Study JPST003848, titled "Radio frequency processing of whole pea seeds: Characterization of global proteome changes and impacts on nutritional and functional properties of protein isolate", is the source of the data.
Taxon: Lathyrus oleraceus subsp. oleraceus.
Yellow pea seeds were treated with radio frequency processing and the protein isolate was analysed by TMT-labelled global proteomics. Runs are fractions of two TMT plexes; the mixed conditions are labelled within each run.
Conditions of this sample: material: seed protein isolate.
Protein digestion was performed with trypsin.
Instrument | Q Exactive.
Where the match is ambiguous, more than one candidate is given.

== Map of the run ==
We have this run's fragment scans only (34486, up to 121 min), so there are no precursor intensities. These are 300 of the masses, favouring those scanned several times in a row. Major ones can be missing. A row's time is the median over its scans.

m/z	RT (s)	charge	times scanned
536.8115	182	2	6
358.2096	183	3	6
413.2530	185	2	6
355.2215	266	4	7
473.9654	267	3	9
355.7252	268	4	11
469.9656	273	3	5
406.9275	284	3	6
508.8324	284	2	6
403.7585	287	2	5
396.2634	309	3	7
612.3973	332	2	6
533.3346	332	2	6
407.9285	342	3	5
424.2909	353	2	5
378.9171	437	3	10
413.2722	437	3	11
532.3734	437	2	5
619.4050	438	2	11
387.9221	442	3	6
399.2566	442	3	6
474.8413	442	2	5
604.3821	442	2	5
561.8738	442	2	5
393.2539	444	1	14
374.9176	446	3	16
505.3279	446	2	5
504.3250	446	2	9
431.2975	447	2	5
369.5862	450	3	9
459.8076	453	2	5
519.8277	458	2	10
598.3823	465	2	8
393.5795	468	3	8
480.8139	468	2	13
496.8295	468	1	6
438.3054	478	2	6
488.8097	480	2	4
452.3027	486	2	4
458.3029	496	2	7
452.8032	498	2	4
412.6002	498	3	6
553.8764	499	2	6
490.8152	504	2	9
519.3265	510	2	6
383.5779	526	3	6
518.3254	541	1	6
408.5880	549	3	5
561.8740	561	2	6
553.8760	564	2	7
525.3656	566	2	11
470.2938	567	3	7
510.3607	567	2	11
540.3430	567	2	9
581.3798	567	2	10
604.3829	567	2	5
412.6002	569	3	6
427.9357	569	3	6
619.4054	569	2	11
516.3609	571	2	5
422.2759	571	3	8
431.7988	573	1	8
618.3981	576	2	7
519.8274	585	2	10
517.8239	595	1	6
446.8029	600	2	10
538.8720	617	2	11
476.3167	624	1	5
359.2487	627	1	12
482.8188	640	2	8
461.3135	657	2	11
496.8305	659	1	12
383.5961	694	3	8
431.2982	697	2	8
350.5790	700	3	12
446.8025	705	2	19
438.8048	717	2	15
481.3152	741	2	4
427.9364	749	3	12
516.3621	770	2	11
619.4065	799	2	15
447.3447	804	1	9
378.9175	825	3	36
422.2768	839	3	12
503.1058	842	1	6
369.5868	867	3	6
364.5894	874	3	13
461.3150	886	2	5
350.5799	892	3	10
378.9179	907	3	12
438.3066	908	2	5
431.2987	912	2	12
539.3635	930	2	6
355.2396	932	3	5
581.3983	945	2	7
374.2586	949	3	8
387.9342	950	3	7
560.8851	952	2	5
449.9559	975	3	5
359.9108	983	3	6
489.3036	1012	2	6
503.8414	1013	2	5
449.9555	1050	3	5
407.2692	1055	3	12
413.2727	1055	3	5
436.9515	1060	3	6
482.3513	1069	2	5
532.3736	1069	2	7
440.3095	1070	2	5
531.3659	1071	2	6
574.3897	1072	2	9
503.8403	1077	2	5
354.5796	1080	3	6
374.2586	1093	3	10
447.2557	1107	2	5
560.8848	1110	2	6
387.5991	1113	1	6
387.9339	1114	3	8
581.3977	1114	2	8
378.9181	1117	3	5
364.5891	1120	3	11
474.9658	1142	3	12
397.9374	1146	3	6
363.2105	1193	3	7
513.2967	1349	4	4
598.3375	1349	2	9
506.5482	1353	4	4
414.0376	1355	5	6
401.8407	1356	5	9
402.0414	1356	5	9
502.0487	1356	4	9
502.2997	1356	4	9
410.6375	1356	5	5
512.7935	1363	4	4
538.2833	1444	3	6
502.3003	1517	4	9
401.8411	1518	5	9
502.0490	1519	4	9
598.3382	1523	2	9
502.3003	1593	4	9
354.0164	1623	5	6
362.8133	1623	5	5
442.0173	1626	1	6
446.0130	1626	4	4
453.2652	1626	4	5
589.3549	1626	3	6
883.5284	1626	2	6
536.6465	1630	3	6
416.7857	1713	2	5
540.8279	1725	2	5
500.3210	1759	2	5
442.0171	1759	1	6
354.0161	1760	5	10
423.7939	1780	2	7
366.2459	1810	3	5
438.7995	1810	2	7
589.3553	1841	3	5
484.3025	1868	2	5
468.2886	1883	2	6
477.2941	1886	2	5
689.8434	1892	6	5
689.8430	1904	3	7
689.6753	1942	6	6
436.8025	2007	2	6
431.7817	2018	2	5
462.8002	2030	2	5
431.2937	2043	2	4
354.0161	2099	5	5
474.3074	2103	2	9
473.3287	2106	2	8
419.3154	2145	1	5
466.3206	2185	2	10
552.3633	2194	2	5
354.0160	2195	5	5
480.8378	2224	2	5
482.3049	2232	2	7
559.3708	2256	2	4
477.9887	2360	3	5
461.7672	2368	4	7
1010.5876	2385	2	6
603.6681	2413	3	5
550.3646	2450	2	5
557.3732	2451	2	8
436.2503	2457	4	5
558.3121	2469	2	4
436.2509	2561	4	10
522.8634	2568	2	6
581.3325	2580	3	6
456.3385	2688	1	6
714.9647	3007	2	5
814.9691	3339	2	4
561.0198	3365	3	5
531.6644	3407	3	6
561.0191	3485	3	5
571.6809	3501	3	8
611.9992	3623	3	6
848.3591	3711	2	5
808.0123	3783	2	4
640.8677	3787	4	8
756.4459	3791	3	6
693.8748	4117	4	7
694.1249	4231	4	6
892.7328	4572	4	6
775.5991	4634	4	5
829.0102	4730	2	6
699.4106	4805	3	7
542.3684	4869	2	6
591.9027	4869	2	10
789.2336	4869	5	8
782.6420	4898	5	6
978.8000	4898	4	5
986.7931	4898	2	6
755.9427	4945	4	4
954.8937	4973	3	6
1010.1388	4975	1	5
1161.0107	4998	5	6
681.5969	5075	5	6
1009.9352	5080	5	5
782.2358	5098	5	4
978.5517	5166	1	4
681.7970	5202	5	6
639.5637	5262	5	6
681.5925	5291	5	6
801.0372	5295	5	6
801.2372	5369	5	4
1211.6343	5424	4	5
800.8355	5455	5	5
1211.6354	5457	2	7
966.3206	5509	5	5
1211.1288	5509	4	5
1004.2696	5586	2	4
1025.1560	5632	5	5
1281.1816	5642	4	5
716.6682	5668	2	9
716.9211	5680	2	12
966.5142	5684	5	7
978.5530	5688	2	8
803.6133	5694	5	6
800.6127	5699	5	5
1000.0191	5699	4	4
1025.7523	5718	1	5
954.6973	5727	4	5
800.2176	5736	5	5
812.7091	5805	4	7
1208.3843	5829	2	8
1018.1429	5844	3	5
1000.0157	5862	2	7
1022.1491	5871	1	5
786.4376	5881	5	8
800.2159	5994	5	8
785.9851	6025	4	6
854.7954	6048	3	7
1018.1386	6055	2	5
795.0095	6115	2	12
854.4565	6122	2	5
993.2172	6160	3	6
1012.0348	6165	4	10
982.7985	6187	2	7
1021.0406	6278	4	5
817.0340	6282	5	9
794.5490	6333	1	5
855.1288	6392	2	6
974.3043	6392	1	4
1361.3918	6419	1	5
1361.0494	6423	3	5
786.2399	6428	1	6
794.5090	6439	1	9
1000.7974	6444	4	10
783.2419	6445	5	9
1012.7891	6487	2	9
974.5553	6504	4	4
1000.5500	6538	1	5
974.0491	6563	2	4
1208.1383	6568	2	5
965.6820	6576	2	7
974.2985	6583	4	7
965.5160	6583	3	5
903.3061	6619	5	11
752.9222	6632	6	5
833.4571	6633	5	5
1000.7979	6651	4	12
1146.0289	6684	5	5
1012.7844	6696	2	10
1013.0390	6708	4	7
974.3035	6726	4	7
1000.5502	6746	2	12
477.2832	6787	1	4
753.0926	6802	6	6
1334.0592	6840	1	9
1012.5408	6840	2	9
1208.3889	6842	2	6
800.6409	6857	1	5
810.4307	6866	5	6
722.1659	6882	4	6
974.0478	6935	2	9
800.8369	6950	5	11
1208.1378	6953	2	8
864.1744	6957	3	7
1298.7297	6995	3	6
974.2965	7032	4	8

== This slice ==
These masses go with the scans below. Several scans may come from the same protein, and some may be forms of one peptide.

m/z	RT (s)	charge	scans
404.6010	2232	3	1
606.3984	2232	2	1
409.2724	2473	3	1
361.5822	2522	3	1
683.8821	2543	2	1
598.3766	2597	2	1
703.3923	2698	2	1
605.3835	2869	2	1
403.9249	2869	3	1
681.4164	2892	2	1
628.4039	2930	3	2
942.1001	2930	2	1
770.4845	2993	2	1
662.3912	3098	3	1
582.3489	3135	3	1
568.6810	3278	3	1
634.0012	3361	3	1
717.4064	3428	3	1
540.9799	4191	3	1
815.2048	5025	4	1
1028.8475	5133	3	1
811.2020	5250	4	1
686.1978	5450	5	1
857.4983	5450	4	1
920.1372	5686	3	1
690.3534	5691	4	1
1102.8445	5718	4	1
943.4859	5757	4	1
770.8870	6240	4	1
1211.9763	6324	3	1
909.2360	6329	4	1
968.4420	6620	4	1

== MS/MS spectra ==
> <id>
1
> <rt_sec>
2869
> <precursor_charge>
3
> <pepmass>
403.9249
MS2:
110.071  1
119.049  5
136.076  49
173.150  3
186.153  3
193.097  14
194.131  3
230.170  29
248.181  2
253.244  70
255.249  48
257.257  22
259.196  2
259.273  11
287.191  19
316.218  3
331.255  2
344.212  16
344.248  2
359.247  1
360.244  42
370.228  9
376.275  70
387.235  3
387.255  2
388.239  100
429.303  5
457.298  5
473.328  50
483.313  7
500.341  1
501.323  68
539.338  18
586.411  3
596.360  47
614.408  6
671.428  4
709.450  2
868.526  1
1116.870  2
Interpreted peaks:
mz,ion
376.28,y1 +K(tmt)
539.34,y2 +Y
596.36,y3 +G
709.45,y4 +L
287.19,b1 +(tmt)-G
388.24,b2 +T
501.32,b3 +I
614.41,b4 +L
671.43,b5 +G
359.25,y1-NH3
370.23,b2-H2O
483.31,b3-H2O
259.20,a1
360.24,a2
473.33,a3
586.41,a4
136.08,Y immonium
230.17,intact tag
Interpretation: (tmt)-GTILGYK(tmt)
Posterior probability: 0.99
Close rivals: nothing close
Source protein: 60S ribosomal protein L35a-1 (KIW84_031135, A0A9D5AX33)

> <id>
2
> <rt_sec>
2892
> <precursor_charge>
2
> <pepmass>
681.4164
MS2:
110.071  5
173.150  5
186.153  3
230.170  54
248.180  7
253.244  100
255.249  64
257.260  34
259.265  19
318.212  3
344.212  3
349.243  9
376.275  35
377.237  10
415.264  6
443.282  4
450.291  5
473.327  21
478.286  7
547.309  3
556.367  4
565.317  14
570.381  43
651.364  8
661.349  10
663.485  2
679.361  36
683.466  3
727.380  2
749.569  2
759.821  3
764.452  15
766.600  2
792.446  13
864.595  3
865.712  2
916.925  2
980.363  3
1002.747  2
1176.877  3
Interpreted peaks:
mz,ion
376.28,y1 +K(tmt)
473.33,y2 +P
570.38,y3 +P
683.47,y4 +L
377.24,b1 +(tmt)-F
478.29,b2 +T
565.32,b3 +S
679.36,b4 +N
792.45,b5 +L
547.31,b3-H2O
661.35,b4-H2O
349.24,a1
450.29,a2
651.36,a4
764.45,a5
230.17,intact tag
Interpretation: (tmt)-FTSNLPPK(tmt)
Posterior probability: 0.99
Close rivals: nothing close
Source protein: 60S ribosomal protein L35a-1 (KIW84_031135, A0A9D5AX33)

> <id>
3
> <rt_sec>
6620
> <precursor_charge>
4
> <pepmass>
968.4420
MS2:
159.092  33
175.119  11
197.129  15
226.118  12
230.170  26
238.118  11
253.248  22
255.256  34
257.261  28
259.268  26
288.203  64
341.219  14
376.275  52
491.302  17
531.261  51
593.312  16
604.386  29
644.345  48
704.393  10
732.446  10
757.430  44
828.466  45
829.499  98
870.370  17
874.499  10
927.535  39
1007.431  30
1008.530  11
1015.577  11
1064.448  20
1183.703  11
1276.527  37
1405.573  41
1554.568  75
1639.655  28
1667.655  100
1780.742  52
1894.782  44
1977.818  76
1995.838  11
Interpreted peaks:
mz,ion
376.28,y1 +K[+229.1629]
491.30,y2 +D
604.39,y3 +L
732.45,y4 +Q
829.50,y5 +P
1015.58,y6 +W
593.31,b3 +[+229.1629]-TFD
870.37,b5 +C[+45.9877]Q
1007.43,b6 +H
1064.45,b7 +G
1276.53,b9 +PD
1405.57,b10 +E
1554.57,b11 +C[+45.9877]
1667.66,b12 +L
1780.74,b13 +L
1894.78,b14 +N
1995.84,b15 +T
1977.82,b15-H2O
1639.66,a12
226.12,int. PQ
341.22,int. LLN
159.09,W immonium
230.17,intact tag
Interpretation: [+229.1629]-TFDC[+45.9877]QHGPDEC[+45.9877]LLNTVEAC[+45.9877]AIDIWPQLDK[+229.1629]
Posterior probability: 0.90
Close rivals: nothing close
Source protein: Gamma-interferon-inducible lysosomal thiol reductase (KIW84_054389, A0A9D4WSX6)

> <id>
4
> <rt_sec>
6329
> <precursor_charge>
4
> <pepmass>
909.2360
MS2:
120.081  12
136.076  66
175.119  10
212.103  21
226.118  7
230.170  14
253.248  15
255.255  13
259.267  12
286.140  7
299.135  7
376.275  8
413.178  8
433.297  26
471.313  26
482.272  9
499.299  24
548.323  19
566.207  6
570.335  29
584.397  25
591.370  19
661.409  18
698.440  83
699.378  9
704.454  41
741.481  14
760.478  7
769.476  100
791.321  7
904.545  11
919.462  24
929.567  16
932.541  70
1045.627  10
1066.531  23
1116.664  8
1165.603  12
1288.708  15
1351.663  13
Interpreted peaks:
mz,ion
175.12,y1 +R
499.30,y4 +PNL
570.34,y5 +A
699.38,y6 +E
919.46,y8 +GY
1066.53,y9 +F
1165.60,y10 +V
1351.66,y12 +AD
471.31,b3 +(tmt)-IGA
584.40,b4 +L
698.44,b5 +N
769.48,b6 +A
932.54,b7 +Y
1045.63,b8 +I
1116.66,b9 +A
1288.71,b11 +GD
482.27,y4-NH3
741.48,a6
904.55,a7
212.10,int. PN
286.14,int. VAD
299.14,int. PNS
413.18,int. PNSN
120.08,F immonium
136.08,Y immonium
230.17,intact tag
Interpretation: (tmt)-IGALNAYIAGDPNSNSAVLLVADVFGYEAPNLR
Posterior probability: 0.99
Close rivals: nothing close
Source protein: Dienelactone hydrolase domain-containing protein (KIW84_041101, A0A9D4XAN3)

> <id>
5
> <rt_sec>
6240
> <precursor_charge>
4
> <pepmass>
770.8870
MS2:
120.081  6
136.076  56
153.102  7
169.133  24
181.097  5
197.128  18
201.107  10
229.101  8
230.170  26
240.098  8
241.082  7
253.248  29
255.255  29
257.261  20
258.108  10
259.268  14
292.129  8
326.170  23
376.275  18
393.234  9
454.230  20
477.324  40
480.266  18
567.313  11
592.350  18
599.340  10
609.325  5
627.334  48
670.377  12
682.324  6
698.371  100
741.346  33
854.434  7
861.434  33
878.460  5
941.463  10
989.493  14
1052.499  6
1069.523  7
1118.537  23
Interpreted peaks:
mz,ion
376.28,y1 +K[+229.1629]
477.32,y2 +T
592.35,y3 +D
741.35,y4 +C[+45.9877]
854.43,y5 +L
941.46,y6 +S
1069.52,y7 +Q
393.23,b1 +[+229.1629]-Y
480.27,b2 +S
627.33,b3 +F
698.37,b4 +A
861.43,b5 +Y
989.49,b6 +Q
1118.54,b7 +E
1052.50,y7-NH3
609.33,b3-H2O
599.34,a3
670.38,a4
169.13,int. PV-CO
197.13,int. PV
201.11,int. PM-CO
229.10,int. PM
240.10,int. QE-H2O
258.11,int. QE
292.13,int. YQ
326.17,int. PVE
454.23,int. PVEQ
567.31,int. PVEQL
682.32,int. PMPVEQ
120.08,F immonium
136.08,Y immonium
230.17,intact tag
Interpretation: [+229.1629]-YSFAYQEPMPVEQLVQSLC[+45.9877]DTK[+229.1629]
Posterior probability: 0.90
Close rivals: nothing close
Source protein: Proteasome subunit alpha type (KIW84_024936, A0A9D4YI37)

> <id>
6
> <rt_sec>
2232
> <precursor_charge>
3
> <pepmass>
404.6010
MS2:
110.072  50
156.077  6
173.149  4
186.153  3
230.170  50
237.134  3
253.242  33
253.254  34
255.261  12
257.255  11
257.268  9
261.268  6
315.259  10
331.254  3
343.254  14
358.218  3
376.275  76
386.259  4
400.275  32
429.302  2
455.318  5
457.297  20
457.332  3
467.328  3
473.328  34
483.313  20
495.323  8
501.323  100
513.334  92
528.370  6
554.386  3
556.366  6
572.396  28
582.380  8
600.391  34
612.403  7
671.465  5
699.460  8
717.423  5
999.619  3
Interpreted peaks:
mz,ion
376.28,y1 +K(tmt)
513.33,y2 +H
612.40,y3 +V
343.25,b1 +(tmt)-L
400.28,b2 +G
501.32,b3 +T
600.39,b4 +V
699.46,b5 +V
495.32,y2-H2O
483.31,b3-H2O
582.38,b4-H2O
315.26,a1
473.33,a3
572.40,a4
671.47,a5
237.13,int. VH
110.07,H immonium
230.17,intact tag
Interpretation: (tmt)-LGTVVHK(tmt)
Posterior probability: 0.99
Close rivals: nothing close
Source protein: 60S ribosomal protein L7a (KIW84_073987, A0A9D4VQZ9)

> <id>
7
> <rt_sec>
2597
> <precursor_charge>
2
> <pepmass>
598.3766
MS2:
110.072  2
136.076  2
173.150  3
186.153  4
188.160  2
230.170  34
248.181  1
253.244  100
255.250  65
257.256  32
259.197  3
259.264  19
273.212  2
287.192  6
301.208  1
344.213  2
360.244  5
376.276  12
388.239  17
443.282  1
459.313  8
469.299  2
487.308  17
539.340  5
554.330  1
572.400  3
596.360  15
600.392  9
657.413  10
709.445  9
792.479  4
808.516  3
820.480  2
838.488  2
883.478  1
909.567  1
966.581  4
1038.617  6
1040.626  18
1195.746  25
Interpreted peaks:
mz,ion
376.28,y1 +K(tmt)
539.34,y2 +Y
596.36,y3 +G
709.45,y4 +L
808.52,y5 +V
909.57,y6 +T
287.19,b1 +(tmt)-G
388.24,b2 +T
487.31,b3 +V
600.39,b4 +L
657.41,b5 +G
820.48,b6 +Y
469.30,b3-H2O
259.20,a1
360.24,a2
459.31,a3
572.40,a4
792.48,a6
1195.75,precursor
136.08,Y immonium
230.17,intact tag
Interpretation: (tmt)-GTVLGYK(tmt)
Posterior probability: 0.99
Close rivals: nothing close
Source protein: a variant or close relative of 60S ribosomal protein L35a-1 (KIW84_031135, A0A9D5AX33)

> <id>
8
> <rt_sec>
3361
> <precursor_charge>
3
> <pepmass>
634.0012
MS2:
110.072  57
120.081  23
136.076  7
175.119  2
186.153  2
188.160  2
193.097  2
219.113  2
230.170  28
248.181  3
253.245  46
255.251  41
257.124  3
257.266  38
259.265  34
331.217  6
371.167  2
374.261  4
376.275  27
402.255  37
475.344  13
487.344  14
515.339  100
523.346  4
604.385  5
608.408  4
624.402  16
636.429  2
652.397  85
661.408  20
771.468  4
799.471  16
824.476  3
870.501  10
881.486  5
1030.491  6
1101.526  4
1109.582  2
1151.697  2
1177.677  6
Interpreted peaks:
mz,ion
376.28,y1 +K[+229.1629]
475.34,y2 +V
604.39,y3 +E
661.41,y4 +G
824.48,y5 +Y
881.49,y6 +G
1030.49,y7 +C[+45.9877]
1101.53,y8 +A
331.22,b1 +[+229.1629]-T
402.26,b2 +A
515.34,b3 +L
652.40,b4 +H
799.47,b5 +F
870.50,b6 +A
374.26,a2
487.34,a3
624.40,a4
771.47,a5
219.11,int. FA
110.07,H immonium
120.08,F immonium
136.08,Y immonium
230.17,intact tag
Interpretation: [+229.1629]-TALHFAC[+45.9877]GYGEVK[+229.1629]
Posterior probability: 0.90
Close rivals: nothing close
Source protein: STI1/HOP DP domain-containing protein (KIW84_056463, A0A9D4X3A9)

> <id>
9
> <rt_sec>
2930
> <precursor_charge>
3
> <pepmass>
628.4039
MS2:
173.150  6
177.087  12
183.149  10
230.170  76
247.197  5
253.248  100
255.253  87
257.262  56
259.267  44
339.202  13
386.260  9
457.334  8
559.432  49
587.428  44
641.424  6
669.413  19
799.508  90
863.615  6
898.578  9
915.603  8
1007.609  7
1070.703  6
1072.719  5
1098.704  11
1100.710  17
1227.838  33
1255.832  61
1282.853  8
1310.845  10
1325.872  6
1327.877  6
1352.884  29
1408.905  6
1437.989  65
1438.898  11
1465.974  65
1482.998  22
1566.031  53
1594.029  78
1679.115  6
Interpreted peaks:
mz,ion
177.09,y2 +TG
587.43,b1 +(tmt)-K(tmt)
799.51,b3 +PD
898.58,b4 +V
1255.83,b5 +K(tmt)
1352.88,b6 +P
1465.97,b7 +I
1594.03,b8 +Q
559.43,a1
1227.84,a5
1566.03,a8
339.20,int. PIQ
669.41,int. PDVK(tmt)
230.17,intact tag
Interpretation: (tmt)-K(tmt)PDVK(tmt)PIQITG
Posterior probability: 0.99
Close rivals: nothing close
Source protein: SHSP domain-containing protein (KIW84_021204, A0A9D5B531)

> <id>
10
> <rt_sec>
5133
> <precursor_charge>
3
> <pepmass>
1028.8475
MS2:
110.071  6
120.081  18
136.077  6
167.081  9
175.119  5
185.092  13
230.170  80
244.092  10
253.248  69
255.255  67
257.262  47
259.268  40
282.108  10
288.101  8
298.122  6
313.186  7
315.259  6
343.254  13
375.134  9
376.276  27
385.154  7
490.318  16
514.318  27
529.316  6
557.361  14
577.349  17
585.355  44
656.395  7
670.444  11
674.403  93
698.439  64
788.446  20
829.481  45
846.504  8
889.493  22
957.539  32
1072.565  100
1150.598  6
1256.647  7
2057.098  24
Interpreted peaks:
mz,ion
376.28,y1 +K(tmt)
490.32,y2 +N
577.35,y3 +S
674.40,y4 +P
788.45,y5 +N
889.49,y6 +T
1150.60,y8 +NF
343.25,b1 +(tmt)-L
514.32,b3 +GN
585.36,b4 +A
698.44,b5 +L
829.48,b6 +M
957.54,b7 +Q
1072.57,b8 +D
1256.65,b10 +PS
656.40,y4-H2O
315.26,a1
557.36,a4
670.44,a5
167.08,int. PS-H2O
185.09,int. PS
244.09,int. QD
375.13,int. MQD
120.08,F immonium
230.17,intact tag
Interpretation: (tmt)-LGNALMQDPSMSSMLENFTNPSNK(tmt)
Posterior probability: 0.99
Close rivals: nothing close
Source protein: STI1/HOP DP domain-containing protein (KIW84_056463, A0A9D4X3A9)

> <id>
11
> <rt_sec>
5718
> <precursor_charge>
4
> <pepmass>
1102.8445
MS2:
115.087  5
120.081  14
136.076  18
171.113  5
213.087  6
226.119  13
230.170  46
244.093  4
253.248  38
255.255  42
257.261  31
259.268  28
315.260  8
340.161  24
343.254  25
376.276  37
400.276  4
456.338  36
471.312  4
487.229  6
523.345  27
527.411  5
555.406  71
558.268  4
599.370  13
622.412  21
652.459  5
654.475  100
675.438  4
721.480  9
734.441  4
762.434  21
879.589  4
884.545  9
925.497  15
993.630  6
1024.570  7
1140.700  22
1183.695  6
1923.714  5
Interpreted peaks:
mz,ion
376.28,y1 +K(tmt)
675.44,y3 +WI
400.28,b2 +(tmt)-VA
471.31,b3 +A
599.37,b5 +AG
762.43,b6 +Y
925.50,b7 +Y
1024.57,b8 +V
734.44,a6
120.08,F immonium
136.08,Y immonium
230.17,intact tag
Interpretation: (tmt)-VAAAGYYVVVPDFFN(deam)GEPYNPENPDK(tmt)PLPIWIK(tmt)
Posterior probability: 0.70
Close rivals: (tmt)-VAAAGYYVVVPDFFNGEPYNPENPDK(tmt)PLPIWIK(tmt) isolated at M+1, probability 0.10; (tmt)-VAAAGYYVVVPDFFNGEPYN(deam)PENPDK(tmt)PLPIWIK(tmt), probability 0.05
Source protein: Dienelactone hydrolase domain-containing protein (KIW84_041101, A0A9D4XAN3)

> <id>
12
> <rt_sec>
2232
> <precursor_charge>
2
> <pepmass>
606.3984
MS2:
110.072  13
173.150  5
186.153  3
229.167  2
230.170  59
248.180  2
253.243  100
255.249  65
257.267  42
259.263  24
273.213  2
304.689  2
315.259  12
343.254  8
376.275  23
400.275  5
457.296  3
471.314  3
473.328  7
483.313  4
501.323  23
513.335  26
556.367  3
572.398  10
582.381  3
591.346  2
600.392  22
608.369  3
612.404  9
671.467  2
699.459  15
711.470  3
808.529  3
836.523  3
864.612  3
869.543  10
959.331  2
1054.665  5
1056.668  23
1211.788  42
The same neutral mass as scan 6, at another charge and at about the same time. Recurring here: scan 6's b1, b2, b3, b4, b5, y1, y2 and y3.
Interpreted peaks:
mz,ion
376.28,y1 +K(tmt)
513.34,y2 +H
612.40,y3 +V
711.47,y4 +V
869.54,y6 +GT
343.25,b1 +(tmt)-L
400.28,b2 +G
501.32,b3 +T
600.39,b4 +V
699.46,b5 +V
836.52,b6 +H
483.31,b3-H2O
582.38,b4-H2O
315.26,a1
473.33,a3
572.40,a4
671.47,a5
808.53,a6
1211.79,precursor
110.07,H immonium
230.17,intact tag
Interpretation: (tmt)-LGTVVHK(tmt)
Posterior probability: 0.99
Close rivals: nothing close
Source protein: 60S ribosomal protein L7a (KIW84_073987, A0A9D4VQZ9)

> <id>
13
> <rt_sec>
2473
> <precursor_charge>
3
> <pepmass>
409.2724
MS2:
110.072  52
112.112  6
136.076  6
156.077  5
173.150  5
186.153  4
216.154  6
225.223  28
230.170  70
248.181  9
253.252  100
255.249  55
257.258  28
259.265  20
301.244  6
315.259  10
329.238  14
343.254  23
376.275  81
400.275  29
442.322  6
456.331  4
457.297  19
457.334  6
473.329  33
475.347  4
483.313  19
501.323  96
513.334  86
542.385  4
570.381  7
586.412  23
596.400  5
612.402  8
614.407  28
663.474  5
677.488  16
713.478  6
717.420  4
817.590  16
Interpreted peaks:
mz,ion
376.28,y1 +K(tmt)
513.33,y2 +H
612.40,y3 +V
343.25,b1 +(tmt)-L
400.28,b2 +G
501.32,b3 +T
614.41,b4 +I
713.48,b5 +V
483.31,b3-H2O
596.40,b4-H2O
315.26,a1
473.33,a3
586.41,a4
110.07,H immonium
230.17,intact tag
Interpretation: (tmt)-LGTIVHK(tmt)
Posterior probability: 0.99
Close rivals: nothing close
Source protein: a variant or close relative of 60S ribosomal protein L7a (KIW84_073987, A0A9D4VQZ9)

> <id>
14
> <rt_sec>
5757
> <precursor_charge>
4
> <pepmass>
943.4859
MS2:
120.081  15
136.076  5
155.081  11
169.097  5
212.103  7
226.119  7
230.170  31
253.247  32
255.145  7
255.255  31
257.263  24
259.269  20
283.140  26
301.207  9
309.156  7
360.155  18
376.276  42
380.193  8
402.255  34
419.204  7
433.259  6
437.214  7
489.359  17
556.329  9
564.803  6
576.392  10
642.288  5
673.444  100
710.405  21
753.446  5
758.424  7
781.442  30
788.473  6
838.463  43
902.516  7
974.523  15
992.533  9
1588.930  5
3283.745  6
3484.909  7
Interpreted peaks:
mz,ion
376.28,y1 +K(tmt)
489.36,y2 +I
576.39,y3 +S
673.44,y4 +P
788.47,y5 +D
902.52,y6 +N
301.21,b1 +(tmt)-A
402.26,b2 +T
556.33,b4 +PG
710.41,b6 +PG
781.44,b7 +A
838.46,b8 +G
992.53,b10 +PG
974.52,b10-H2O
753.45,a7
155.08,int. PG
169.10,int. PA
212.10,int. NP
226.12,int. PGA
283.14,int. PAN
309.16,int. PGPG
360.16,int. PFD
380.19,int. PANP
437.21,int. PGPGAG
642.29,int. PANPFD
120.08,F immonium
230.17,intact tag
Interpretation: (tmt)-ATPGPGAGPGPGAGFPANPFDFSAMSGLLNDPSIK(tmt)
Posterior probability: 0.90
Close rivals: nothing close
Source protein: STI1/HOP DP domain-containing protein (KIW84_056463, A0A9D4X3A9)

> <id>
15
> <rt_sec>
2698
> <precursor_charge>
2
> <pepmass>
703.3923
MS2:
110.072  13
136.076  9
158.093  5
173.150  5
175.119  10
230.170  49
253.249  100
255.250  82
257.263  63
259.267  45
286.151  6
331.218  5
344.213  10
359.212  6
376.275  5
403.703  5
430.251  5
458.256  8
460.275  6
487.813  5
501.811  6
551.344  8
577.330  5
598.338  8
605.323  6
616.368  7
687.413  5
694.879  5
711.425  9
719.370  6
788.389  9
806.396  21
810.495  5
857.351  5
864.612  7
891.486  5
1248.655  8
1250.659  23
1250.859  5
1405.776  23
Interpreted peaks:
mz,ion
175.12,y1 +R
687.41,y7
344.21,b1 +(tmt)-N
458.26,b2 +N
605.32,b3 +F
719.37,b4 +N
806.40,b5 +S
158.09,y1-NH3
286.15,y3-NH3
788.39,b5-H2O
577.33,a3
694.88,precursor-NH3 2+
1405.78,precursor
230.17,intact tag
Interpretation: (tmt)-NNFNSIAIAGR
Posterior probability: 0.99
Close rivals: nothing close
Source protein: Saccharopine dehydrogenase NADP binding domain-containing protein (KIW84_011783, A0A9D5BFY4)

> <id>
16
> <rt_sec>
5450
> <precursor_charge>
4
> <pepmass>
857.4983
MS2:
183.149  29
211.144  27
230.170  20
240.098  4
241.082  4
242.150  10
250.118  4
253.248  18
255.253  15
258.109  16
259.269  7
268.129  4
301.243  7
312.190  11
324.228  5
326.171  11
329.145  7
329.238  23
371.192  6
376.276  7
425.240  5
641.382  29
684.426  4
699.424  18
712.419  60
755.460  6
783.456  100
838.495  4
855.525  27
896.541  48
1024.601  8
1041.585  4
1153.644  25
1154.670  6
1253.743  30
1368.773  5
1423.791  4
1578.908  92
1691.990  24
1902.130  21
Interpreted peaks:
mz,ion
376.28,y1 +K(tmt)
699.42,y4 +PPE
855.53,y5 +R
1041.59,y7 +AD
1154.67,y8 +L
1253.74,y9 +V
1368.77,y10 +D
1578.91,y12 +PL
1691.99,y13 +L
1902.13,y15 +PI
329.24,b1 +(tmt)-V
641.38,b4 +PTN
712.42,b5 +A
783.46,b6 +A
896.54,b7 +L
1024.60,b8 +Q
1153.64,b9 +E
838.50,y5-NH3
301.24,a1
684.43,a5
755.46,a6
183.15,int. PI-CO
211.14,int. PI
240.10,int. QE-H2O
242.15,int. LQ
258.11,int. QE
312.19,int. TPI
324.23,int. PIL
326.17,int. PLD
329.15,int. QEA
371.19,int. LQE
425.24,int. PLDV
230.17,intact tag
Interpretation: (tmt)-VPTNAALQEALSTPILPLDVLADRPPEK(tmt)
Posterior probability: 0.99
Close rivals: nothing close
Source protein: Translocon-associated protein subunit beta (KIW84_033159, A0A9D4XV76)

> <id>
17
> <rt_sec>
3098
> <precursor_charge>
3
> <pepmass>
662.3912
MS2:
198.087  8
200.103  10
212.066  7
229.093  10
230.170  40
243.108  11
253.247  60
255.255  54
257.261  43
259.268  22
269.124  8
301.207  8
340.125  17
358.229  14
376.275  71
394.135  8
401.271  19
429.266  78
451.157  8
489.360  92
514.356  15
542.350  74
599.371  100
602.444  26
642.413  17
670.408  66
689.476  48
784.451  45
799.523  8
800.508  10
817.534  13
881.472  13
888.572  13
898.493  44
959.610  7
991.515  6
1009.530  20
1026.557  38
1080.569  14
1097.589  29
Interpreted peaks:
mz,ion
376.28,y1 +K(tmt)
489.36,y2 +L
602.44,y3 +I
689.48,y4 +S
817.53,y5 +Q
888.57,y6 +A
959.61,y7 +A
301.21,b1 +(tmt)-A
358.23,b2 +G
429.27,b3 +A
542.35,b4 +I
599.37,b5 +G
670.41,b6 +A
784.45,b7 +N
898.49,b8 +N
1026.56,b9 +Q
1097.59,b10 +A
799.52,y5-H2O
800.51,y5-NH3
881.47,b8-NH3
1009.53,b9-NH3
1080.57,b10-NH3
401.27,a3
514.36,a4
642.41,a6
200.10,int. QA
229.09,int. NN
243.11,int. NQ
230.17,intact tag
Interpretation: (tmt)-AGAIGANNQAAQSILK(tmt)
Posterior probability: 0.99
Close rivals: nothing close
Source protein: Proteasome subunit alpha type (KIW84_024936, A0A9D4YI37)

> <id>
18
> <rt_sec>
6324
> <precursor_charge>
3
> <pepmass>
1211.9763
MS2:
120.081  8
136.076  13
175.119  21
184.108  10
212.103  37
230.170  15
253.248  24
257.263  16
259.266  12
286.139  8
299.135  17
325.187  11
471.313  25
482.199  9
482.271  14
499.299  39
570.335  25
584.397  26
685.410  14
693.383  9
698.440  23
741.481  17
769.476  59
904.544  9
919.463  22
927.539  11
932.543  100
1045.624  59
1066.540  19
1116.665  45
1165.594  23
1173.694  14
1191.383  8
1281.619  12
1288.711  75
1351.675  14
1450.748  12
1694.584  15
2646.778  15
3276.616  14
Same neutral mass as scan 4, in a different charge state and at about the same time. Shared peaks include scan 4's b11, y1, y4, y5, y8, y9, y10 and y12.
Interpreted peaks:
mz,ion
175.12,y1 +R
499.30,y4 +PNL
570.34,y5 +A
919.46,y8 +GYE
1066.54,y9 +F
1165.59,y10 +V
1351.68,y12 +AD
471.31,b3 +(tmt)-IGA
584.40,b4 +L
698.44,b5 +N
769.48,b6 +A
932.54,b7 +Y
1045.62,b8 +I
1116.67,b9 +A
1173.69,b10 +G
1288.71,b11 +D
482.27,y4-NH3
741.48,a6
904.54,a7
184.11,int. PN-CO
212.10,int. PN
286.14,int. VAD
299.14,int. PNS
325.19,int. PNL
120.08,F immonium
136.08,Y immonium
230.17,intact tag
Interpretation: (tmt)-IGALNAYIAGDPNSNSAVLLVADVFGYEAPNLR
Posterior probability: 0.99
Close rivals: nothing close
Source protein: Dienelactone hydrolase domain-containing protein (KIW84_041101, A0A9D4XAN3)

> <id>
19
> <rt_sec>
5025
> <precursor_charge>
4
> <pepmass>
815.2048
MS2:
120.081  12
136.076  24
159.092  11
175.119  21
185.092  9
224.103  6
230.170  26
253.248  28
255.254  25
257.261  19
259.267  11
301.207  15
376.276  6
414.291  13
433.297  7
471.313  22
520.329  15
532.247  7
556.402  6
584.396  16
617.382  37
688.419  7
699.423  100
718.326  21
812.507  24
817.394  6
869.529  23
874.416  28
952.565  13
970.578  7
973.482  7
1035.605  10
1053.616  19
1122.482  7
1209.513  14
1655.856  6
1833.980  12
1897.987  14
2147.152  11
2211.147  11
Interpreted peaks:
mz,ion
376.28,y1 +K(tmt)
433.30,y2 +G
520.33,y3 +S
617.38,y4 +P
688.42,y5 +A
1655.86,b11
1897.99,b13 +LE
2211.15,b16 +LAE
1833.98,b13-CH4SO
2147.15,b16-CH4SO
120.08,F immonium
230.17,intact tag
Interpretation: (tmt)-TM(ox)DTTSLTSDK(tmt)LELAEVFLAPSGK(tmt)
Posterior probability: 0.90
Close rivals: nothing close
Source protein: Proteasome subunit alpha type (KIW84_024936, A0A9D4YI37)

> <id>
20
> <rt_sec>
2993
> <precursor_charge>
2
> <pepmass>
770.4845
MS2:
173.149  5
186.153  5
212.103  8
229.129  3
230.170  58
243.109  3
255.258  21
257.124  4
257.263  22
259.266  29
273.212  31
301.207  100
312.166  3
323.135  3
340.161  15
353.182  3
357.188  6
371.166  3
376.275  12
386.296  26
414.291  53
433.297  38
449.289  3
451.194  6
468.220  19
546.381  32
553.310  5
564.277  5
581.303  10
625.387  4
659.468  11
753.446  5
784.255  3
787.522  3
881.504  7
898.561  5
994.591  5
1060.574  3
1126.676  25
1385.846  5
Interpreted peaks:
mz,ion
376.28,y1 +K(tmt)
433.30,y2 +G
546.38,y3 +I
659.47,y4 +I
787.52,y5 +Q
1126.68,y8 +PNQ
301.21,b1 +(tmt)-A
414.29,b2 +I
625.39,b4 +PN
753.45,b5 +Q
881.50,b6 +Q
994.59,b7 +I
898.56,y6-NH3
273.21,a1
386.30,a2
212.10,int. PN
229.13,int. QQ-CO
243.11,int. NQ
257.12,int. QQ
340.16,int. PNQ
371.17,int. NQQ
468.22,int. PNQQ
581.30,int. PNQQI
230.17,intact tag
Interpretation: (tmt)-AIPNQQIIGK(tmt)
Posterior probability: 0.99
Close rivals: nothing close
Source protein: Multiprotein-bridging factor 1b (KIW84_073652, A0A9D4VPH8)

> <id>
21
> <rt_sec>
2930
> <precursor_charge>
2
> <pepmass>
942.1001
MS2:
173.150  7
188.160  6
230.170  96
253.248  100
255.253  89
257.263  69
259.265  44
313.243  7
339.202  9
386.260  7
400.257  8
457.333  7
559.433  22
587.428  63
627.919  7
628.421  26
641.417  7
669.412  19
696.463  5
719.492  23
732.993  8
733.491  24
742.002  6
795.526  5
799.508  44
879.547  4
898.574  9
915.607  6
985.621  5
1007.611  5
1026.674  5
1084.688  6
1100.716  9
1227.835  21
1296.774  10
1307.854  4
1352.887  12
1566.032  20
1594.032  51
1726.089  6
The same neutral mass as scan 9, in a different charge state and at about the same time. Shared peaks include that scan's b1, b3, b4, b6 and b8.
Interpreted peaks:
mz,ion
985.62,y7
1084.69,y8 +V
1296.77,y10 +PD
587.43,b1 +(tmt)-K(tmt)
799.51,b3 +PD
898.57,b4 +V
628.42,b5 2+ +K(tmt)
1352.89,b6 +P
733.49,b7 2+ +I
1594.03,b8 +Q
559.43,a1
1566.03,a8
339.20,int. PIQ
669.41,int. PDVK(tmt)
696.46,int. K(tmt)PIQ
879.55,int. PDVK(tmt)PI
230.17,intact tag
Interpretation: (tmt)-K(tmt)PDVK(tmt)PIQITG
Posterior probability: 0.99
Close rivals: nothing close
Source protein: SHSP domain-containing protein (KIW84_021204, A0A9D5B531)

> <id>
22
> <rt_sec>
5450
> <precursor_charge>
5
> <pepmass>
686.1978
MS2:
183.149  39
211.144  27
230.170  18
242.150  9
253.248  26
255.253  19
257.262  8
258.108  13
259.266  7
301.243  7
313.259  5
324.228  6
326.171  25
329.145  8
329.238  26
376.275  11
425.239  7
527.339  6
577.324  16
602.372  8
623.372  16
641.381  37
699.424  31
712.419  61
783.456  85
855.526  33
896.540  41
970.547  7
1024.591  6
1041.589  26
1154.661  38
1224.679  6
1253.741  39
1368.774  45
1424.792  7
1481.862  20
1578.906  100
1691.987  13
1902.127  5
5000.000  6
The same neutral mass as scan 16, at another charge and at about the same time. Recurring here: scan 16's y4, y5, y7, y9, y10, y12, y13 and y15.
Interpreted peaks:
mz,ion
376.28,y1 +K(tmt)
602.37,y3 +PE
699.42,y4 +P
855.53,y5 +R
970.55,y6 +D
1041.59,y7 +A
1253.74,y9 +VL
1368.77,y10 +D
1481.86,y11 +L
1578.91,y12 +P
1691.99,y13 +L
1902.13,y15 +PI
329.24,b1 +(tmt)-V
527.34,b3 +PT
641.38,b4 +N
712.42,b5 +A
783.46,b6 +A
896.54,b7 +L
1024.59,b8 +Q
1224.68,b10 +EA
1424.79,b12 +LS
623.37,b4-H2O
301.24,a1
183.15,int. PI-CO
211.14,int. PI
242.15,int. LQ
258.11,int. QE
324.23,int. PIL
326.17,int. PLD
329.15,int. QEA
425.24,int. PLDV
230.17,intact tag
Interpretation: (tmt)-VPTNAALQEALSTPILPLDVLADRPPEK(tmt)
Posterior probability: 0.99
Close rivals: nothing close
Source protein: Translocon-associated protein subunit beta (KIW84_033159, A0A9D4XV76)

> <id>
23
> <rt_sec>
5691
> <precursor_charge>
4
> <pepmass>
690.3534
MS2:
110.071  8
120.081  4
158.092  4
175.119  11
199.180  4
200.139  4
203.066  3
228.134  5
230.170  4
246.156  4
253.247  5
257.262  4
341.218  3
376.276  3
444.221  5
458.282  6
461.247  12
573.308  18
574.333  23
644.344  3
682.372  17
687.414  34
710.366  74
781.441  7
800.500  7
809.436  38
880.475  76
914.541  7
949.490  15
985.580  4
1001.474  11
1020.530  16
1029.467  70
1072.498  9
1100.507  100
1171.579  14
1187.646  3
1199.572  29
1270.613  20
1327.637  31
Interpreted peaks:
mz,ion
175.12,y1 +R
246.16,y2 +A
461.25,y4 +NT
574.33,y5 +I
687.41,y6 +L
800.50,y7 +I
914.54,y8 +N
985.58,y9 +A
1187.65,y11 +SD
458.28,b2 +[+229.1629]-ID
573.31,b3 +D
710.37,b4 +H
809.44,b5 +V
880.48,b6 +A
1029.47,b7 +C[+45.9877]
1100.51,b8 +A
1199.57,b9 +V
1270.61,b10 +A
1327.64,b11 +G
158.09,y1-NH3
444.22,y4-NH3
682.37,a4
781.44,a5
1001.47,a7
1171.58,a9
200.14,int. NI-CO
203.07,int. SD
228.13,int. NI
341.22,int. NIL
110.07,H immonium
230.17,intact tag
Interpretation: [+229.1629]-IDDHVAC[+45.9877]AVAGIMSDANILINTAR
Posterior probability: 0.90
Close rivals: nothing close
Source protein: Proteasome subunit alpha type (KIW84_024936, A0A9D4YI37)

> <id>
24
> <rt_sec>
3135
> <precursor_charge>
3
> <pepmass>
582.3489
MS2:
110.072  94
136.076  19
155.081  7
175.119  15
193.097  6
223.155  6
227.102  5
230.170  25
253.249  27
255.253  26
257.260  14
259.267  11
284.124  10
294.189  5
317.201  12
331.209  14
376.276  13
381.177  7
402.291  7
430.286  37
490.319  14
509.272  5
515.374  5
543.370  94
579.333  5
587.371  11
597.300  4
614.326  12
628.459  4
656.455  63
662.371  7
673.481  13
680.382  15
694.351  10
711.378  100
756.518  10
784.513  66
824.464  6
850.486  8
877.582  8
Interpreted peaks:
mz,ion
175.12,y1 +R
331.21,y3 +GV
614.33,y6 +GPE
711.38,y7 +P
824.46,y8 +I
317.20,b1 +(tmt)-S
430.29,b2 +I
543.37,b3 +L
656.46,b4 +I
784.51,b5 +Q
597.30,y6-NH3
694.35,y7-NH3
402.29,a2
515.37,a3
628.46,a4
756.52,a5
155.08,int. PG
227.10,int. PE
284.12,int. GPE
381.18,int. PGPE
110.07,H immonium
230.17,intact tag
Interpretation: (tmt)-SILIQHIPGPEGVR
Posterior probability: 0.99
Close rivals: nothing close
Source protein: NAD-dependent epimerase/dehydratase domain-containing protein (KIW84_030332, A0A9D4XS35)
Likely also present: (tmt)-FTTTIGYGSPNK(tmt)/3 at m/z 581.99, with y1 376.28, y2 490.32, b3 579.33, y3 587.37, b4 680.38, b6 850.49

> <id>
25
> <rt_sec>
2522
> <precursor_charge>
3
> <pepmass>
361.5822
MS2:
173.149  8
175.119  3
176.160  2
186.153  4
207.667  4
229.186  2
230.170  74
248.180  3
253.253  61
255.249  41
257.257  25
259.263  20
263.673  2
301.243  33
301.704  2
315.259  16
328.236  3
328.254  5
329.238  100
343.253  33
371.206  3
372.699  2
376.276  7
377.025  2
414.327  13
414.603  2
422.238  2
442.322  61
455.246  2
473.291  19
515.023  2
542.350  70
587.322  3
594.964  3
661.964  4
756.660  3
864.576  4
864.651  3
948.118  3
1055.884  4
Interpreted peaks: no ion series assigned
Interpretation: unidentified

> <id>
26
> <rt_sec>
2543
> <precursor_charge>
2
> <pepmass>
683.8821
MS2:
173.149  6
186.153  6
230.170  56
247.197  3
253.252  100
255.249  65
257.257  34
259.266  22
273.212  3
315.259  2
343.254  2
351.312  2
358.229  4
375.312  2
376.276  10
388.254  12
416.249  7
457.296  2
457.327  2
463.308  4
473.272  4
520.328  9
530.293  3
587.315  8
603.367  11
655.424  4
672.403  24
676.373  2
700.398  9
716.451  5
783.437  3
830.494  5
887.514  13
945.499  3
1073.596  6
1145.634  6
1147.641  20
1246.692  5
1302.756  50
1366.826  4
Interpreted peaks:
mz,ion
376.28,y1 +K(tmt)
463.31,y2 +S
520.33,y3 +G
416.25,b1 +(tmt)-W
473.27,b2 +G
530.29,b3 +G
587.32,b4 +G
700.40,b5 +I
603.37,y4-CH4SO
716.45,y5-CH4SO
830.49,y7-CH4SO
887.51,y8-CH4SO
783.44,b6-CH4SO
388.25,a1
672.40,a5
230.17,intact tag
Interpretation: (tmt)-WGGGIM(ox)GSK(tmt)
Posterior probability: 0.90
Close rivals: nothing close
Source protein: 60S ribosomal protein L7a (KIW84_073987, A0A9D4VQZ9)

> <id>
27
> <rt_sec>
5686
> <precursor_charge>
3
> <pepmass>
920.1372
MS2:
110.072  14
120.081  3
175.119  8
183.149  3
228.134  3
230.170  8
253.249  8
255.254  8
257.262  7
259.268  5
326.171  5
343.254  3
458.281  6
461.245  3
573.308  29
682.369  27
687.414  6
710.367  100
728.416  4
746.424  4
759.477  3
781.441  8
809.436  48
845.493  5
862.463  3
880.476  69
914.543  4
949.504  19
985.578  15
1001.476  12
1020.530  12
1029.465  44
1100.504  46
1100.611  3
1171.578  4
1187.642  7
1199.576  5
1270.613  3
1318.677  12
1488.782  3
Same neutral mass as scan 23, in a different charge state and at about the same time. The peaks in common include scan 23's b9, b10, y1, y4, y6, y8, y9 and y11.
Interpreted peaks:
mz,ion
175.12,y1 +R
461.25,y4 +NTA
687.41,y6 +LI
914.54,y8 +NI
985.58,y9 +A
1100.61,y10 +D
1187.64,y11 +S
1318.68,y12 +M
1488.78,y14 +GI
343.25,b1 +[+229.1629]-I
458.28,b2 +D
573.31,b3 +D
710.37,b4 +H
809.44,b5 +V
880.48,b6 +A
1029.47,b7 +C[+45.9877]
1100.50,b8 +A
1199.58,b9 +V
1270.61,b10 +A
862.46,b6-H2O
682.37,a4
781.44,a5
1001.48,a7
1171.58,a9
228.13,int. NI
110.07,H immonium
230.17,intact tag
Interpretation: [+229.1629]-IDDHVAC[+45.9877]AVAGIMSDANILINTAR
Posterior probability: 0.90
Close rivals: nothing close
Source protein: Proteasome subunit alpha type (KIW84_024936, A0A9D4YI37)

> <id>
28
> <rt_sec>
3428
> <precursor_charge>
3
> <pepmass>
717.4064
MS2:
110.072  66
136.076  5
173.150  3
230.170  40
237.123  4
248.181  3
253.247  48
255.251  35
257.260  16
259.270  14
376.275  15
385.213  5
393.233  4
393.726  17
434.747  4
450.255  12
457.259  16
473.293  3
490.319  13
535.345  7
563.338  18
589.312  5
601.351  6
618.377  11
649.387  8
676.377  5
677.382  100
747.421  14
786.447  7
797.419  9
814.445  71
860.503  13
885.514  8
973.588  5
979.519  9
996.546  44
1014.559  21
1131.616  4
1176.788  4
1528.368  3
Interpreted peaks:
mz,ion
376.28,y1 +K(tmt)
490.32,y2 +N
618.38,y3 +Q
747.42,y4 +E
860.50,y5 +I
973.59,y6 +L
393.23,b1 +(tmt)-Y
450.26,b2 +G
563.34,b3 +L
677.38,b4 +N
814.45,b5 +H
457.26,b6 2+ +V
1014.56,b7 +T
589.31,b8 2+ +Y
473.29,y2-NH3
601.35,y3-NH3
797.42,b5-NH3
996.55,b7-H2O
535.35,a3
649.39,a4
786.45,a5
110.07,H immonium
136.08,Y immonium
230.17,intact tag
Interpretation: (tmt)-YGLNHVTYLIEQNK(tmt)
Posterior probability: 0.99
Close rivals: nothing close
Source protein: 60S ribosomal protein L7a (KIW84_073987, A0A9D4VQZ9)

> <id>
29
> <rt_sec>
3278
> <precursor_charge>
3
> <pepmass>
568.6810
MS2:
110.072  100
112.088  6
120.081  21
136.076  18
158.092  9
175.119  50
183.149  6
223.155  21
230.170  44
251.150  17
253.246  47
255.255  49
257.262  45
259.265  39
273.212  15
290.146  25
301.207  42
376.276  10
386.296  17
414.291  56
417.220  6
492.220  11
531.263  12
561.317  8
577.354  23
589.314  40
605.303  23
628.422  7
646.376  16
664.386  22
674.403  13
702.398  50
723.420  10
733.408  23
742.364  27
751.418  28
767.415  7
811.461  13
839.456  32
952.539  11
Interpreted peaks: no ion series assigned
Interpretation: no peptide assigned

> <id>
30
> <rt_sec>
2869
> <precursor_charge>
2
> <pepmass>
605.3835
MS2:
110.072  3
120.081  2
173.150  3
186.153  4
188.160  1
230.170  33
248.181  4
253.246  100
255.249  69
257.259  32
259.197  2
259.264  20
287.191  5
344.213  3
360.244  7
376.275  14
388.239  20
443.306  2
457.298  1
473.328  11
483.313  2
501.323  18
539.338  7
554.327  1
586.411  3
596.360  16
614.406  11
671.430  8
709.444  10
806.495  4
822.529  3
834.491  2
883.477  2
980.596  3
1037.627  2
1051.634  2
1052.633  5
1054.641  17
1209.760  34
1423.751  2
The same neutral mass as scan 1, in a different charge state and at about the same time. Recurring here: scan 1's b2, b3, b4, b5, y1, y2, y3 and y4.
Interpreted peaks:
mz,ion
376.28,y1 +K(tmt)
539.34,y2 +Y
596.36,y3 +G
709.44,y4 +L
822.53,y5 +I
287.19,b1 +(tmt)-G
388.24,b2 +T
501.32,b3 +I
614.41,b4 +L
671.43,b5 +G
834.49,b6 +Y
483.31,b3-H2O
259.20,a1
360.24,a2
473.33,a3
586.41,a4
806.50,a6
1209.76,precursor
230.17,intact tag
Interpretation: (tmt)-GTILGYK(tmt)
Posterior probability: 0.99
Close rivals: nothing close
Source protein: 60S ribosomal protein L35a-1 (KIW84_031135, A0A9D5AX33)

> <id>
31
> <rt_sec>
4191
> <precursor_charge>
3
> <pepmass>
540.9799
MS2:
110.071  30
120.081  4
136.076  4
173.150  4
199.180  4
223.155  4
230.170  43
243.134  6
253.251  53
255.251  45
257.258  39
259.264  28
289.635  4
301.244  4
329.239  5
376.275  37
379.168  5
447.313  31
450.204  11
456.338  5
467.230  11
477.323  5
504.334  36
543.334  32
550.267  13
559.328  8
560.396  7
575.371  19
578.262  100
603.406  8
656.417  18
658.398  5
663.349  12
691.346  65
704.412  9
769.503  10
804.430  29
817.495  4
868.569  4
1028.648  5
Interpreted peaks:
mz,ion
376.28,y1 +K[+229.1629]
447.31,y2 +A
504.33,y3 +G
575.37,y4 +A
704.41,y5 +E
817.50,y6 +L
379.17,b1 +[+229.1629]-C[+45.9877]
450.20,b2 +A
578.26,b3 +Q
691.35,b4 +I
804.43,b5 +L
550.27,a3
663.35,a4
243.13,int. LE
230.17,intact tag
Interpretation: [+229.1629]-C[+45.9877]AQILLEAGAK[+229.1629]
Posterior probability: 0.90
Close rivals: nothing close
Source protein: STI1/HOP DP domain-containing protein (KIW84_056463, A0A9D4X3A9)

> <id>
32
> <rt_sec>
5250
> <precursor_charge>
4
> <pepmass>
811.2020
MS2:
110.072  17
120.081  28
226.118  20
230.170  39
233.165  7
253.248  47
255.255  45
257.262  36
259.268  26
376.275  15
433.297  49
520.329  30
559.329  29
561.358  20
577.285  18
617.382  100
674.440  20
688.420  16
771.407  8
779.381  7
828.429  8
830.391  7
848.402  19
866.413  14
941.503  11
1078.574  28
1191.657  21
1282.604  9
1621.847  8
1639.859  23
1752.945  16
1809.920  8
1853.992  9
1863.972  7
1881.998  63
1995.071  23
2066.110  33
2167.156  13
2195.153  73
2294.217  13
Compared with scan 19, this peptide measures about 16.01 Da lighter. The peaks in common include scan 19's y1, y2, y3, y4 and y5. Shifted by that mass: scan 19's b11 to 1639.86, b13 to 1882.00, b16 to 2195.15.
Interpreted peaks:
mz,ion
376.28,y1 +K(tmt)
433.30,y2 +G
520.33,y3 +S
617.38,y4 +P
688.42,y5 +A
577.29,b3 +(tmt)-TMD
779.38,b5 +TT
866.41,b6 +S
1282.60,b10
1639.86,b11 +K(tmt)
1752.95,b12 +L
1882.00,b13 +E
941.50,b13 2+
1995.07,b14 +L
2066.11,b15 +A
2195.15,b16 +E
2294.22,b17 +V
848.40,b6-H2O
1621.85,b11-H2O
1863.97,b13-H2O
1853.99,a13
2167.16,a16
120.08,F immonium
230.17,intact tag
Interpretation: (tmt)-TMDTTSLTSDK(tmt)LELAEVFLAPSGK(tmt)
Posterior probability: 0.99
Close rivals: nothing close
Source protein: Proteasome subunit alpha type (KIW84_024936, A0A9D4YI37)

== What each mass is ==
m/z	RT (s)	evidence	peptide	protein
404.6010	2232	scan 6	(tmt)-LGTVVHK(tmt)	60S ribosomal protein L7a (A0A9D4VQZ9)
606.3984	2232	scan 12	(tmt)-LGTVVHK(tmt)	60S ribosomal protein L7a (A0A9D4VQZ9)
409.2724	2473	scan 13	(tmt)-LGTIVHK(tmt)	a variant or close relative of 60S ribosomal protein L7a (A0A9D4VQZ9)
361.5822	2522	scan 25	no label	-
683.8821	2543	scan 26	(tmt)-WGGGIM(ox)GSK(tmt)	60S ribosomal protein L7a (A0A9D4VQZ9)
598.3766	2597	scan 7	(tmt)-GTVLGYK(tmt)	a variant or close relative of 60S ribosomal protein L35a-1 (A0A9D5AX33)
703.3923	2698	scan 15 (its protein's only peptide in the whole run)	(tmt)-NNFNSIAIAGR	Saccharopine dehydrogenase NADP binding domain-containing protein (A0A9D5BFY4) (rests on one peptide)
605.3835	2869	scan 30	(tmt)-GTILGYK(tmt)	60S ribosomal protein L35a-1 (A0A9D5AX33)
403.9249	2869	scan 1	(tmt)-GTILGYK(tmt)	60S ribosomal protein L35a-1 (A0A9D5AX33)
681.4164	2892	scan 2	(tmt)-FTSNLPPK(tmt)	60S ribosomal protein L35a-1 (A0A9D5AX33)
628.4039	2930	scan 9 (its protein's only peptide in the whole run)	(tmt)-K(tmt)PDVK(tmt)PIQITG	SHSP domain-containing protein (A0A9D5B531) (rests on one peptide)
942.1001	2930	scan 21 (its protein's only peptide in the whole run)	(tmt)-K(tmt)PDVK(tmt)PIQITG	SHSP domain-containing protein (A0A9D5B531) (rests on one peptide)
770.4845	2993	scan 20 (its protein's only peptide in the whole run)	(tmt)-AIPNQQIIGK(tmt)	Multiprotein-bridging factor 1b (A0A9D4VPH8) (rests on one peptide)
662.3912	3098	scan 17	(tmt)-AGAIGANNQAAQSILK(tmt)	Proteasome subunit alpha type (A0A9D4YI37)
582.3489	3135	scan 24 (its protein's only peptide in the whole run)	(tmt)-SILIQHIPGPEGVR	NAD-dependent epimerase/dehydratase domain-containing protein (A0A9D4XS35) (rests on one peptide)
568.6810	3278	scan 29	no label	-
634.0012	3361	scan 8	[+229.1629]-TALHFAC[+45.9877]GYGEVK[+229.1629]	STI1/HOP DP domain-containing protein (A0A9D4X3A9)
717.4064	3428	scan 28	(tmt)-YGLNHVTYLIEQNK(tmt)	60S ribosomal protein L7a (A0A9D4VQZ9)
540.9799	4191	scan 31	[+229.1629]-C[+45.9877]AQILLEAGAK[+229.1629]	STI1/HOP DP domain-containing protein (A0A9D4X3A9)
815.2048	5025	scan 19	(tmt)-TM(ox)DTTSLTSDK(tmt)LELAEVFLAPSGK(tmt)	Proteasome subunit alpha type (A0A9D4YI37)
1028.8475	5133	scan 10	(tmt)-LGNALMQDPSMSSMLENFTNPSNK(tmt)	STI1/HOP DP domain-containing protein (A0A9D4X3A9)
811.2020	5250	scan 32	(tmt)-TMDTTSLTSDK(tmt)LELAEVFLAPSGK(tmt)	Proteasome subunit alpha type (A0A9D4YI37)
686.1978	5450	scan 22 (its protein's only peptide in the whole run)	(tmt)-VPTNAALQEALSTPILPLDVLADRPPEK(tmt)	Translocon-associated protein subunit beta (A0A9D4XV76) (rests on one peptide)
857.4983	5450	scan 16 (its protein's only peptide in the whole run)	(tmt)-VPTNAALQEALSTPILPLDVLADRPPEK(tmt)	Translocon-associated protein subunit beta (A0A9D4XV76) (rests on one peptide)
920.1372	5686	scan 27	[+229.1629]-IDDHVAC[+45.9877]AVAGIMSDANILINTAR	Proteasome subunit alpha type (A0A9D4YI37)
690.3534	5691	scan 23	[+229.1629]-IDDHVAC[+45.9877]AVAGIMSDANILINTAR	Proteasome subunit alpha type (A0A9D4YI37)
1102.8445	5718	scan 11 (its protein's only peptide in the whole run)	(tmt)-VAAAGYYVVVPDFFN(deam)GEPYNPENPDK(tmt)PLPIWIK(tmt) (uncertain)	Dienelactone hydrolase domain-containing protein (A0A9D4XAN3) (rests on one peptide)
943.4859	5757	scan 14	(tmt)-ATPGPGAGPGPGAGFPANPFDFSAMSGLLNDPSIK(tmt)	STI1/HOP DP domain-containing protein (A0A9D4X3A9)
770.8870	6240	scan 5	[+229.1629]-YSFAYQEPMPVEQLVQSLC[+45.9877]DTK[+229.1629]	Proteasome subunit alpha type (A0A9D4YI37)
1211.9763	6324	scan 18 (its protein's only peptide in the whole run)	(tmt)-IGALNAYIAGDPNSNSAVLLVADVFGYEAPNLR	Dienelactone hydrolase domain-containing protein (A0A9D4XAN3) (rests on one peptide)
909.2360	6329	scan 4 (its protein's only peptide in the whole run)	(tmt)-IGALNAYIAGDPNSNSAVLLVADVFGYEAPNLR	Dienelactone hydrolase domain-containing protein (A0A9D4XAN3) (rests on one peptide)
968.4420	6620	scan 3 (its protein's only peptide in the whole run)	[+229.1629]-TFDC[+45.9877]QHGPDEC[+45.9877]LLNTVEAC[+45.9877]AIDIWPQLDK[+229.1629]	Gamma-interferon-inducible lysosomal thiol reductase (A0A9D4WSX6) (rests on one peptide)

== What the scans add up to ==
- Scans 1, 2, 7 and 30: 3 peptides of 60S ribosomal protein L35a-1 (KIW84_031135, A0A9D5AX33) or of its close relatives.
- Scans 4, 11 and 18: 2 peptides of Dienelactone hydrolase domain-containing protein (KIW84_041101, A0A9D4XAN3). These scans cover residues 25-57 and 63-95 of its 238 residues.
- Scans 5, 17, 19, 23, 27 and 32: 4 peptides of Proteasome subunit alpha type (KIW84_024936, A0A9D4YI37). These scans cover residues 68-91, 97-118, 161-176 and 199-222 of its 250 residues.
- Scans 6, 12, 13, 26 and 28: 4 peptides of 60S ribosomal protein L7a (KIW84_073987, A0A9D4VQZ9) or of its close relatives.
- Scans 8, 10, 14 and 31: 4 peptides of STI1/HOP DP domain-containing protein (KIW84_056463, A0A9D4X3A9). These scans cover residues 31-65, 124-147 and 258-281 of its 347 residues.